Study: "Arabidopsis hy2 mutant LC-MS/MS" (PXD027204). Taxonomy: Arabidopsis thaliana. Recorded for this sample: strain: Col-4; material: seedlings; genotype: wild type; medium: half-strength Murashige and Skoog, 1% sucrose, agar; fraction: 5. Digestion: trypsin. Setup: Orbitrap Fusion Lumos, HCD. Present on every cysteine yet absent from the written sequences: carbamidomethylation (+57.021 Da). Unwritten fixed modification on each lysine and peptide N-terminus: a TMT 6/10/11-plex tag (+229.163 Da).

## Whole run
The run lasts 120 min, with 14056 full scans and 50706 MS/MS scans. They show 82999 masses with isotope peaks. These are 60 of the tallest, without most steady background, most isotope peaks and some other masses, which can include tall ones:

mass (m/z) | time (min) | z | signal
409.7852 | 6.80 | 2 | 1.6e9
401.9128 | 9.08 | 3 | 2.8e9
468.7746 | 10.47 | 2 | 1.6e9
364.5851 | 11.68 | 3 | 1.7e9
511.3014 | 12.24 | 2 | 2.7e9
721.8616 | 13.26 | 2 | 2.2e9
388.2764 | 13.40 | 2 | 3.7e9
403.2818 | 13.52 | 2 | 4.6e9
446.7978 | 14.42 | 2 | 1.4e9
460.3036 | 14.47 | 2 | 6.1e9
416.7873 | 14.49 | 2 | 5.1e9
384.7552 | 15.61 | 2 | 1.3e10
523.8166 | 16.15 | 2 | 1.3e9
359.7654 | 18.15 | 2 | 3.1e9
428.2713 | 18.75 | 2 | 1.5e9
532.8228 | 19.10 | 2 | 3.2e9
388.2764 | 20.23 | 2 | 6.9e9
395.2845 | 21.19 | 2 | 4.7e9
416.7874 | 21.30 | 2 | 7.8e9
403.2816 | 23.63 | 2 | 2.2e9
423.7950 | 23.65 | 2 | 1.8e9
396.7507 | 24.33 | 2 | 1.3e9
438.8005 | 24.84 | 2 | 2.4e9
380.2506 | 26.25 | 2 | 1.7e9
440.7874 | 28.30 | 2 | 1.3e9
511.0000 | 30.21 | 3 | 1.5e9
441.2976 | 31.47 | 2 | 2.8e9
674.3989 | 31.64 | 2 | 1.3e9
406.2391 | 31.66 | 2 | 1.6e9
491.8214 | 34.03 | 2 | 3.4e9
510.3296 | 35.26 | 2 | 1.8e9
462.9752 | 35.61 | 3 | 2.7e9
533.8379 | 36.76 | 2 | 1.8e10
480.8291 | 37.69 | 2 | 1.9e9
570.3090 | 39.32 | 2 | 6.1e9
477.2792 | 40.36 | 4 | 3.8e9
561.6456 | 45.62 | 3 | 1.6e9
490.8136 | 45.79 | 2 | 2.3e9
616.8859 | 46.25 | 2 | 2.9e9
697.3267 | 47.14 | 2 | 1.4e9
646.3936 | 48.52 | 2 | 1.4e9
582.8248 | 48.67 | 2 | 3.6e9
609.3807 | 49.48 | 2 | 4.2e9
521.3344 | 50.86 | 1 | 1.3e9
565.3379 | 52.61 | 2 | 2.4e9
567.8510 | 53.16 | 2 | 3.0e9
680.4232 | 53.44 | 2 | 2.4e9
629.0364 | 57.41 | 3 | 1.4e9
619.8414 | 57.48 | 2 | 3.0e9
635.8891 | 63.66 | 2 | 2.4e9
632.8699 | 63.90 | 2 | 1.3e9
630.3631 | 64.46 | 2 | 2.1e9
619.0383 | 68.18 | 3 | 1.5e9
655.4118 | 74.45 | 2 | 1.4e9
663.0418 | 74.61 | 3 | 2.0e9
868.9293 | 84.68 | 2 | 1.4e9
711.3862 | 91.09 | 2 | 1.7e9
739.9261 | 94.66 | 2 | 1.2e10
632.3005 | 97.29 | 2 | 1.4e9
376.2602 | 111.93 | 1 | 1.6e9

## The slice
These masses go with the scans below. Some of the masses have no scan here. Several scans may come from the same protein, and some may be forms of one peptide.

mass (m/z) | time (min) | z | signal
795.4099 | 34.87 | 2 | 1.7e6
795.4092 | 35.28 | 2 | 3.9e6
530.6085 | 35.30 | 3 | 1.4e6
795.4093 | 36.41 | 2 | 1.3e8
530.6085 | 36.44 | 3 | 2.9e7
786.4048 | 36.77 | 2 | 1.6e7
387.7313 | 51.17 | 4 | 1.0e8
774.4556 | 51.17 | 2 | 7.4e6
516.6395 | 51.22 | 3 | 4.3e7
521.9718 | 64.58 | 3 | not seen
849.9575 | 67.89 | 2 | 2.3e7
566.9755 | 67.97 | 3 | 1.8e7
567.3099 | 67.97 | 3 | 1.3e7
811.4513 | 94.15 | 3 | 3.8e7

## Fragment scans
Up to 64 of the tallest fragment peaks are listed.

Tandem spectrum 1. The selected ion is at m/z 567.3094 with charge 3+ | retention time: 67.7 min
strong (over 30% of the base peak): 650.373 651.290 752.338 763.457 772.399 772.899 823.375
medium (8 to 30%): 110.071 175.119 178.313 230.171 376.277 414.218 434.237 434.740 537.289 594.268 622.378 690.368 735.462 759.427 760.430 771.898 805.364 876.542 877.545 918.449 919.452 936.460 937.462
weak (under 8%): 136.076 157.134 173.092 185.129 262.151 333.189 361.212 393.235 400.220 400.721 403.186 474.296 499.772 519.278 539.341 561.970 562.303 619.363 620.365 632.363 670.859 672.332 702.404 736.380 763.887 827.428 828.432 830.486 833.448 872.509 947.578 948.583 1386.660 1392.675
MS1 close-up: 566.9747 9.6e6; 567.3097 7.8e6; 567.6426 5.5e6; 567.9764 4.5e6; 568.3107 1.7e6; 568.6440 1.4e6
Leading candidate: YGSLIIATGCTASR as its M+1 isotope (near certain, 99%)
From: Monodehydroascorbate reductase, chloroplastic/mitochondrial (MDAR5, P92947)
Labelled peaks: 136.076 is imm(Y); 157.134 is internal-IA-28; 173.092 is internal-AT; 175.119 is y1; 185.129 is internal-IA; 230.171 is whole tag; 262.151 is y2; 333.189 is y3; 393.235 is b1; 403.186 is y8-18^2; 434.237 is y4; 519.278 is b3-18; 537.289 is b3; 594.268 is y5; 622.378 is a4; 632.363 is b4-18; 650.373 is b4; 651.290 is y6; 735.462 is a5; 752.338 is y7; 763.457 is b5; 805.364 is y8-18; 823.375 is y8; 876.542 is b6; 877.545 is b6+i; 918.449 is y9-18; 919.452 is y9-18+i; 936.460 is y9; 937.462 is y9+i; 947.578 is b7; 948.583 is b7+i

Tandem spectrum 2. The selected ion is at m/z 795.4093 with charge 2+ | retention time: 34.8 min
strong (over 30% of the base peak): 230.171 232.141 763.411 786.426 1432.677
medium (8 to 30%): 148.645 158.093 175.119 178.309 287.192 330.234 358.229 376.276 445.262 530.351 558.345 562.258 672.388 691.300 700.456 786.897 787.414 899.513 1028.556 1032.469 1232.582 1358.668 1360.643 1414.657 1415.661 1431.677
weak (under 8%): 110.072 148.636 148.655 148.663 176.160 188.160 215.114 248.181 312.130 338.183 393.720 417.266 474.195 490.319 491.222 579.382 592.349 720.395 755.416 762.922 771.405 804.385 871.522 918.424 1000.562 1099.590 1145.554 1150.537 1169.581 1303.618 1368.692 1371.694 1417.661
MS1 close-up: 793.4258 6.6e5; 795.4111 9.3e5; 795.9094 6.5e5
Leading candidate: GASINNLEAGSDGR (near certain, 99%)
From: Monodehydroascorbate reductase, chloroplastic/mitochondrial (MDAR5, P92947)
Labelled peaks: 158.093 is y1-17; 175.119 is y1; 215.114 is y2-17; 230.171 is whole tag; 232.141 is y2; 287.192 is b1; 330.234 is a2; 358.229 is b2; 417.266 is a3; 445.262 is b3; 474.195 is y5-17; 491.222 is y5; 530.351 is a4; 558.345 is b4; 562.258 is y6; 672.388 is b5; 691.300 is y7; 786.426 is b6; 786.897 is prec-17^2; 804.385 is y8; 871.522 is a7; 899.513 is b7; 918.424 is y9; 1000.562 is a8; 1028.556 is b8; 1032.469 is y10; 1099.590 is b9; 1145.554 is y11; 1232.582 is y12; 1303.618 is y13; 1358.668 is b12

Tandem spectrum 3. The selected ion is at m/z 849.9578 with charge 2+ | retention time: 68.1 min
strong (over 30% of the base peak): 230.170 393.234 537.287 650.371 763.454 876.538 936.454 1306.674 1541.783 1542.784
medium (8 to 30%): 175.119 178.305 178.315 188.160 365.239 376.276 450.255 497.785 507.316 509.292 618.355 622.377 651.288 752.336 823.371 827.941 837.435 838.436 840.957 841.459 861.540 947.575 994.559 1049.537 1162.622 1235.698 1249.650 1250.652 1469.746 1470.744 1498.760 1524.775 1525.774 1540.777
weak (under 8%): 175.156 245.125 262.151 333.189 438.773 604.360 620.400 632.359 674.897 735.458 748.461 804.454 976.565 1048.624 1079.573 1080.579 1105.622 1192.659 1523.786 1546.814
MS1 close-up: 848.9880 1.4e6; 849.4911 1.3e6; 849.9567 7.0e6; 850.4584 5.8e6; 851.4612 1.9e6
Leading candidate: YGSLIIATGCTASR (near certain, 99%)
From: Monodehydroascorbate reductase, chloroplastic/mitochondrial (MDAR5, P92947)
Labelled peaks: 175.119 is y1; 230.170 is whole tag; 245.125 is y2-17; 262.151 is y2; 333.189 is y3; 365.239 is a1; 393.234 is b1; 450.255 is b2; 509.292 is a3; 537.287 is b3; 622.377 is a4; 632.359 is b4-18; 650.371 is b4; 651.288 is y6; 735.458 is a5; 752.336 is y7; 763.454 is b5; 823.371 is y8; 840.957 is prec-18^2; 841.459 is prec-18^2+i; 876.538 is b6; 936.454 is y9; 947.575 is b7; 1048.624 is b8; 1049.537 is y10; 1162.622 is y11; 1249.650 is y12; 1250.652 is y12+i; 1306.674 is y13

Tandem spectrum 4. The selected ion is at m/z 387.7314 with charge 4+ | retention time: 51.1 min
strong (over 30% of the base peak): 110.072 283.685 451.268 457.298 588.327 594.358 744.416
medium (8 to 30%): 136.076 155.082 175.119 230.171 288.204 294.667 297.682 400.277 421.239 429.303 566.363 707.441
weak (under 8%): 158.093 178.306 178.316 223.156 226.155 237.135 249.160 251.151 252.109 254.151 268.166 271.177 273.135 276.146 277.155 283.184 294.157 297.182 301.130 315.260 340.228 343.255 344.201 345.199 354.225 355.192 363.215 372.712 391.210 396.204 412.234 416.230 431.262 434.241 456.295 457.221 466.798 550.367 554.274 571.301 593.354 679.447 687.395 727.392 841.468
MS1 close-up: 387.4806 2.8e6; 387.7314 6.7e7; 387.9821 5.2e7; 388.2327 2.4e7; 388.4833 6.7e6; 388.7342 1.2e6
Leading candidate: IGGHLPGVHYIR (near certain, 99%)
From: Monodehydroascorbate reductase, chloroplastic/mitochondrial (MDAR5, P92947)
Labelled peaks: 110.072 is imm(H); 136.076 is imm(Y); 155.082 is internal-PG; 158.093 is y1-17; 175.119 is y1; 223.156 is internal-HL-28; 230.171 is whole tag; 237.135 is internal-VH; 249.160 is internal-YI-28; 251.151 is internal-HL; 252.109 is internal-GGH; 254.151 is internal-PGV; 268.166 is internal-LPG; 271.177 is y2-17; 273.135 is internal-HY-28; 277.155 is internal-YI; 288.204 is y2; 294.157 is internal-GVH; 294.667 is y4^2; 297.682 is b4^2; 301.130 is internal-HY; 315.260 is a1; 343.255 is b1; 344.201 is y5^2; 354.225 is b5^2; 372.712 is y6^2; 391.210 is internal-PGVH; 400.277 is b2; 421.239 is y7^2; 429.303 is a3; 431.262 is b7^2; 434.241 is y3-17; 451.268 is y3; 457.221 is internal-GVHY; 457.298 is b3; 554.274 is internal-PGVHY; 566.363 is a4; 571.301 is y4-17; 588.327 is y4; 594.358 is b4; 679.447 is a5; 687.395 is y5; 707.441 is b5; 727.392 is y6-17; 744.416 is y6; 841.468 is y7

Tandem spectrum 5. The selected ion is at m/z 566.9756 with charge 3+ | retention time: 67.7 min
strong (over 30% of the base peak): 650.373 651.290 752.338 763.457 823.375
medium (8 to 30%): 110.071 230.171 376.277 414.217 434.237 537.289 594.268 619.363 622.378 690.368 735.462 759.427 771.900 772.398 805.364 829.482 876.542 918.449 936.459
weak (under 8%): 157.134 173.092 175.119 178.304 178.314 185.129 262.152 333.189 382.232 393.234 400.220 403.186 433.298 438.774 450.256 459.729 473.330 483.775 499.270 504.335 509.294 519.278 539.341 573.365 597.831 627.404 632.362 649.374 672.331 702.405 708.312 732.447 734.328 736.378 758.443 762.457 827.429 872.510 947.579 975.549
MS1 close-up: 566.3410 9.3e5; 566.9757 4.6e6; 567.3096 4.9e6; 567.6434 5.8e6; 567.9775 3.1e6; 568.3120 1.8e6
The same neutral mass as scan 3, at another charge and at about the same time. Shared peaks include that scan's b7, y1, y2, y3, y6, y7, y8 and y9.
Leading candidate: YGSLIIATGCTASR (near certain, 99%)
From: Monodehydroascorbate reductase, chloroplastic/mitochondrial (MDAR5, P92947)
Labelled peaks: 157.134 is internal-IA-28; 173.092 is internal-AT; 175.119 is y1; 185.129 is internal-IA; 230.171 is whole tag; 262.152 is y2; 333.189 is y3; 393.234 is b1; 403.186 is y8-18^2; 434.237 is y4; 450.256 is b2; 459.729 is y9-18^2; 509.294 is a3; 519.278 is b3-18; 537.289 is b3; 594.268 is y5; 622.378 is a4; 632.362 is b4-18; 650.373 is b4; 651.290 is y6; 734.328 is y7-18; 735.462 is a5; 752.338 is y7; 763.457 is b5; 805.364 is y8-18; 823.375 is y8; 876.542 is b6; 918.449 is y9-18; 936.459 is y9; 947.579 is b7

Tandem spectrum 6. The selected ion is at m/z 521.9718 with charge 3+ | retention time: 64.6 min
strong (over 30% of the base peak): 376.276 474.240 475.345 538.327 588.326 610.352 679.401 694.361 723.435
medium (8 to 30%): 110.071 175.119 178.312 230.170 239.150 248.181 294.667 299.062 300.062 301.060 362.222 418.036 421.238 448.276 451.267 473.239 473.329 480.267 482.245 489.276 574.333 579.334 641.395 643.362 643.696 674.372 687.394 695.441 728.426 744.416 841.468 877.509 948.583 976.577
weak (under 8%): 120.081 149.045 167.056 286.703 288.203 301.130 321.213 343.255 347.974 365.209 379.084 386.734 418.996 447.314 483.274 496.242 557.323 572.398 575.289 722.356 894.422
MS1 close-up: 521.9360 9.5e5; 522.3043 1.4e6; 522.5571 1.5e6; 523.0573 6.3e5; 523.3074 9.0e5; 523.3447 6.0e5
Compared with scan 4, this peptide measures about 16.00 Da heavier. The peaks in common include scan 4's y2, y3, y4, y4^2, y5, y6, y7 and y7^2. Shifted by that mass, divided by the ion's charge: scan 4's b4 to 610.352, b5 to 723.435, b5^2 to 362.222.
Leading candidate: IGGH(ox)LPGVHYIR (likely, 70%)
From: Monodehydroascorbate reductase, chloroplastic/mitochondrial (MDAR5, P92947), if the peptide is right
Labelled peaks: 110.071 is imm(H); 175.119 is y1; 230.170 is whole tag; 288.203 is y2; 294.667 is y4^2; 343.255 is b1; 362.222 is b5^2; 421.238 is y7^2; 451.267 is y3; 557.323 is b9^2; 588.326 is y4; 610.352 is b4; 687.394 is y5; 695.441 is a5; 723.435 is b5; 744.416 is y6; 841.468 is y7; 877.509 is b7; 948.583 is a8; 976.577 is b8

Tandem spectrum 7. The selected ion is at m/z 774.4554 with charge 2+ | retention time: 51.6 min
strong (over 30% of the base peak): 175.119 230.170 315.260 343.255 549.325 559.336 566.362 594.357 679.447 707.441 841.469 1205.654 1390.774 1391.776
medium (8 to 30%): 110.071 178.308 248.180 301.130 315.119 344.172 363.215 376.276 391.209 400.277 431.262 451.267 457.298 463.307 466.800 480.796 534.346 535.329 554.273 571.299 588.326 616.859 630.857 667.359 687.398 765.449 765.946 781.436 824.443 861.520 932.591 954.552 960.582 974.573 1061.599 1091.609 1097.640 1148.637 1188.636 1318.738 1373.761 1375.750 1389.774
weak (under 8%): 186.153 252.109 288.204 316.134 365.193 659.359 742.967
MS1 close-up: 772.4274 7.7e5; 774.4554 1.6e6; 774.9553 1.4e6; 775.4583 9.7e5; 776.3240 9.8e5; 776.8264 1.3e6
Same neutral mass as scan 4, at another charge. Recurring here: that scan's b5, b7^2, y1, y2, y3, y4, y5 and y7.
Leading candidate: IGGHLPGVHYIR (near certain, 99%)
From: Monodehydroascorbate reductase, chloroplastic/mitochondrial (MDAR5, P92947)
Labelled peaks: 110.071 is imm(H); 175.119 is y1; 230.170 is whole tag; 252.109 is internal-GGH; 288.204 is y2; 301.130 is internal-HY; 315.260 is a1; 343.255 is b1; 365.193 is internal-GGHL; 391.209 is internal-PGVH; 400.277 is b2; 431.262 is b7^2; 451.267 is y3; 457.298 is b3; 480.796 is b8^2; 549.325 is b9^2; 554.273 is internal-PGVHY; 566.362 is a4; 571.299 is y4-17; 588.326 is y4; 594.357 is b4; 630.857 is b10^2; 667.359 is internal-PGVHYI; 679.447 is a5; 687.398 is y5; 707.441 is b5; 765.449 is prec-18^2; 765.946 is prec-17^2; 824.443 is y7-17; 841.469 is y7; 861.520 is b7; 932.591 is a8; 954.552 is y8; 960.582 is b8; 1091.609 is y9; 1097.640 is b9; 1148.637 is y10; 1188.636 is y11-17; 1205.654 is y11

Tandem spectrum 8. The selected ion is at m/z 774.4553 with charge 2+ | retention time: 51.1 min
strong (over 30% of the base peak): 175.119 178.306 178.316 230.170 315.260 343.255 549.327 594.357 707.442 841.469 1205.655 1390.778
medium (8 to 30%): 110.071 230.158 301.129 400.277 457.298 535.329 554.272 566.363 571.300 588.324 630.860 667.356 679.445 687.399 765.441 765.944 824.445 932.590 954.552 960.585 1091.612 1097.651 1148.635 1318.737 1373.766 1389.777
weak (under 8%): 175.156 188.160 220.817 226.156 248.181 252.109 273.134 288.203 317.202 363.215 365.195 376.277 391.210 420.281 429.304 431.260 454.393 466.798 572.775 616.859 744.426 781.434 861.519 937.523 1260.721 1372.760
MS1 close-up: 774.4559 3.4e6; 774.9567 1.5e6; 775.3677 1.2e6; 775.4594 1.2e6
The same precursor as scan 7. Shared peaks include scan 7's y2, y4, y5, y7, y8, y9, y10 and y11.
Leading candidate: IGGHLPGVHYIR (near certain, 99%)
From: Monodehydroascorbate reductase, chloroplastic/mitochondrial (MDAR5, P92947)
Labelled peaks: 110.071 is imm(H); 175.119 is y1; 230.170 is whole tag; 252.109 is internal-GGH; 273.134 is internal-HY-28; 288.203 is y2; 301.129 is internal-HY; 315.260 is a1; 343.255 is b1; 365.195 is internal-GGHL; 391.210 is internal-PGVH; 400.277 is b2; 429.304 is a3; 431.260 is b7^2; 457.298 is b3; 549.327 is b9^2; 554.272 is internal-PGVHY; 566.363 is a4; 571.300 is y4-17; 588.324 is y4; 594.357 is b4; 630.860 is b10^2; 667.356 is internal-PGVHYI; 679.445 is a5; 687.399 is y5; 707.442 is b5; 765.944 is prec-17^2; 824.445 is y7-17; 841.469 is y7; 861.519 is b7; 932.590 is a8; 937.523 is y8-17; 954.552 is y8; 960.585 is b8; 1091.612 is y9; 1097.651 is b9; 1148.635 is y10; 1205.655 is y11; 1260.721 is b10

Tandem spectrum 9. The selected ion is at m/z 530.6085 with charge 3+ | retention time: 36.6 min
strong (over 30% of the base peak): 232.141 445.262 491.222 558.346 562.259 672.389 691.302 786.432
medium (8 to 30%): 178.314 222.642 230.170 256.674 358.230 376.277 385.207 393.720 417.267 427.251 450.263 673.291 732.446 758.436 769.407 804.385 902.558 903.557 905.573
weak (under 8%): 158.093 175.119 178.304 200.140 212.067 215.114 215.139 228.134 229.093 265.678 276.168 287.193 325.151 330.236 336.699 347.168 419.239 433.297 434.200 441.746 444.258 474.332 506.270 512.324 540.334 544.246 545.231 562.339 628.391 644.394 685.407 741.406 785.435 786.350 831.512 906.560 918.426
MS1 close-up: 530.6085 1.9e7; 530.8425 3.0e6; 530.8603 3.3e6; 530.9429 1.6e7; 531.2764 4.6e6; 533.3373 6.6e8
Same neutral mass as scan 2, at another charge, but 2 min later. Recurring here: scan 2's b6, y1, y2, y5, y6, y7, y8 and y9.
Leading candidate: GASINNLEAGSDGR (near certain, 99%)
From: Monodehydroascorbate reductase, chloroplastic/mitochondrial (MDAR5, P92947)
Labelled peaks: 158.093 is y1-17; 175.119 is y1; 200.140 is internal-IN-28; 215.114 is y2-17; 228.134 is internal-IN; 229.093 is internal-NN; 230.170 is whole tag; 232.141 is y2; 287.193 is b1; 330.236 is a2; 347.168 is y3; 358.230 is b2; 417.267 is a3; 427.251 is b3-18; 434.200 is y4; 445.262 is b3; 491.222 is y5; 540.334 is b4-18; 544.246 is y6-18; 545.231 is y6-17; 558.346 is b4; 562.259 is y6; 644.394 is a5; 672.389 is b5; 673.291 is y7-18; 691.302 is y7; 758.436 is a6; 769.407 is b6-17; 786.432 is b6; 804.385 is y8; 918.426 is y9

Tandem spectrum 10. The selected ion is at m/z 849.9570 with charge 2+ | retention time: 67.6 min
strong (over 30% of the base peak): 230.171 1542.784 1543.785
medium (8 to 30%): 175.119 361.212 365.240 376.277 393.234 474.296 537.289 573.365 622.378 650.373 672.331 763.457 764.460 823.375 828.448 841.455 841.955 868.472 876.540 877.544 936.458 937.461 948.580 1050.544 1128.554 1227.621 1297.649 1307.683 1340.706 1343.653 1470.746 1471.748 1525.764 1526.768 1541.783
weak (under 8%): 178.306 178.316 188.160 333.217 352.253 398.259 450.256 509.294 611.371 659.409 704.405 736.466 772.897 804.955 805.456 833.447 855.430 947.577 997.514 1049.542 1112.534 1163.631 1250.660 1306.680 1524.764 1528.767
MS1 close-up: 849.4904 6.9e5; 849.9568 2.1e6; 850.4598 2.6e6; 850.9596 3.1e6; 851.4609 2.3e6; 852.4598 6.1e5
Same precursor as scan 3. Shared peaks include scan 3's b5, b6, b7, y1, y8, y9, y10 and y13.
Leading candidate: YGSLIIATGCTASR (near certain, 99%)
From: Monodehydroascorbate reductase, chloroplastic/mitochondrial (MDAR5, P92947)
Labelled peaks: 175.119 is y1; 230.171 is whole tag; 365.240 is a1; 393.234 is b1; 450.256 is b2; 509.294 is a3; 537.289 is b3; 622.378 is a4; 650.373 is b4; 763.457 is b5; 823.375 is y8; 876.540 is b6; 936.458 is y9; 947.577 is b7; 1049.542 is y10; 1306.680 is y13

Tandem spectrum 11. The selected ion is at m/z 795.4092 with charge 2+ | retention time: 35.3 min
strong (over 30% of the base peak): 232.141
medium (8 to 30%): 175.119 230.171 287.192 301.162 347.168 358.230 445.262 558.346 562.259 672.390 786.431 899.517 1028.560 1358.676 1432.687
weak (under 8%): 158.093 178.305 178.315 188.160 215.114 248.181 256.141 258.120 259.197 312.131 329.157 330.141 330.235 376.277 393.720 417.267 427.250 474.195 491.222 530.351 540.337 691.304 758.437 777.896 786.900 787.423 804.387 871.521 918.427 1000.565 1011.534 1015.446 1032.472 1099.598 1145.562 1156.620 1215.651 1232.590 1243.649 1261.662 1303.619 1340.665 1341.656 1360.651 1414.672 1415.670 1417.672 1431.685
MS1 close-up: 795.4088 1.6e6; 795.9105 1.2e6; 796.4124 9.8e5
The same neutral mass as scan 9, at another charge. The peaks in common include scan 9's y1, y2, y3, y5, y6, y7, y8 and y9.
Leading candidate: GASINNLEAGSDGR (near certain, 99%)
From: Monodehydroascorbate reductase, chloroplastic/mitochondrial (MDAR5, P92947)
Labelled peaks: 158.093 is y1-17; 175.119 is y1; 215.114 is y2-17; 230.171 is whole tag; 232.141 is y2; 259.197 is a1; 287.192 is b1; 329.157 is y3-18; 330.141 is y3-17; 330.235 is a2; 347.168 is y3; 358.230 is b2; 417.267 is a3; 427.250 is b3-18; 445.262 is b3; 474.195 is y5-17; 491.222 is y5; 530.351 is a4; 540.337 is b4-18; 558.346 is b4; 562.259 is y6; 672.390 is b5; 691.304 is y7; 758.437 is a6; 786.431 is b6; 786.900 is prec-17^2; 804.387 is y8; 871.521 is a7; 899.517 is b7; 918.427 is y9; 1000.565 is a8; 1011.534 is b8-17; 1015.446 is y10-17; 1028.560 is b8; 1032.472 is y10; 1099.598 is b9; 1145.562 is y11; 1156.620 is b10; 1215.651 is a11; 1232.590 is y12; 1243.649 is b11; 1303.619 is y13; 1340.665 is b12-18; 1341.656 is b12-17; 1358.676 is b12

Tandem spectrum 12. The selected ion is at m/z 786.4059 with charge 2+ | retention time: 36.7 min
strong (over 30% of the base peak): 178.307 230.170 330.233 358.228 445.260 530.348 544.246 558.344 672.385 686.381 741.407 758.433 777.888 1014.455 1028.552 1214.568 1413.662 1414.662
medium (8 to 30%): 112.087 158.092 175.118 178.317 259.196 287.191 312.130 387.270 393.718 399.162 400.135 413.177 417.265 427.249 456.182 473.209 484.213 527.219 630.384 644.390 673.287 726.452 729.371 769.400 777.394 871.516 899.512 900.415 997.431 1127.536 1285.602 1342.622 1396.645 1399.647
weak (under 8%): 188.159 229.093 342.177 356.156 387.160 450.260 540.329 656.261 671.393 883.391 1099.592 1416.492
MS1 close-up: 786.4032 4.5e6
Compared with scan 9, the neutral mass is about 18.01 Da lighter. Recurring here: that scan's b1, b2, b3, b4, b5 and y1. Shifted by that mass: that scan's y5 to 473.209, y6 to 544.246, y7 to 673.287, y9 to 900.415.
Leading candidate: GASINNLEAGSD(-h2o)GR (likely, 80%) / GASINNLEAGS(-h2o)DGR (long shot, 5%)
Localization is not certain.
From: Monodehydroascorbate reductase, chloroplastic/mitochondrial (MDAR5, P92947)
Labelled peaks for the leading candidate: 112.087 is imm(R-17); 158.092 is y1-17; 175.118 is y1; 229.093 is internal-NN; 230.170 is whole tag; 259.196 is a1; 287.191 is b1; 312.130 is y3-17; 330.233 is a2; 342.177 is internal-INN; 358.228 is b2; 399.162 is y4-17; 417.265 is a3; 427.249 is b3-18; 445.260 is b3; 456.182 is y5-17; 473.209 is y5; 527.219 is y6-17; 530.348 is a4; 540.329 is b4-18; 544.246 is y6; 558.344 is b4; 644.390 is a5; 656.261 is y7-17; 672.385 is b5; 673.287 is y7; 769.400 is b6-17; 777.394 is prec-18^2; 777.888 is prec-17^2; 871.516 is a7; 883.391 is y9-17; 899.512 is b7; 900.415 is y9; 997.431 is y10-17; 1014.455 is y10; 1028.552 is b8; 1099.592 is b9; 1127.536 is y11; 1214.568 is y12; 1285.602 is y13

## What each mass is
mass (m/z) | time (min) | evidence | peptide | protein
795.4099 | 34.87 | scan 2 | GASINNLEAGSDGR | MDAR5
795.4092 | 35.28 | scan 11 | GASINNLEAGSDGR | MDAR5
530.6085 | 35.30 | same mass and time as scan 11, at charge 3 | GASINNLEAGSDGR | MDAR5
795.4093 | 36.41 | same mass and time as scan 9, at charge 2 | GASINNLEAGSDGR | MDAR5
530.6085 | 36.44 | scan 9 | GASINNLEAGSDGR | MDAR5
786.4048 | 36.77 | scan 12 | GASINNLEAGSD(-h2o)GR (site uncertain) | MDAR5
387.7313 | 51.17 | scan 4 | IGGHLPGVHYIR | MDAR5
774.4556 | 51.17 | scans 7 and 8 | IGGHLPGVHYIR | MDAR5
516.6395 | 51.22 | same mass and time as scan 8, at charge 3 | IGGHLPGVHYIR | MDAR5
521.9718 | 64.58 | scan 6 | IGGH(ox)LPGVHYIR (uncertain) | MDAR5, if the peptide is right
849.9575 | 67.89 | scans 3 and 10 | YGSLIIATGCTASR | MDAR5
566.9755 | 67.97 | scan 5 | YGSLIIATGCTASR | MDAR5
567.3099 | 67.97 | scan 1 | YGSLIIATGCTASR as its M+1 isotope | MDAR5
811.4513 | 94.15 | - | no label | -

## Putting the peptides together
- Scans 1, 2, 3, 4, 5, 7, 8, 9, 10, 11 and 12: 3 peptides of Monodehydroascorbate reductase, chloroplastic/mitochondrial (MDAR5, P92947). These scans cover residues 172-185, 190-201 and 278-291 of its 493 residues. Scan 6 may belong here too.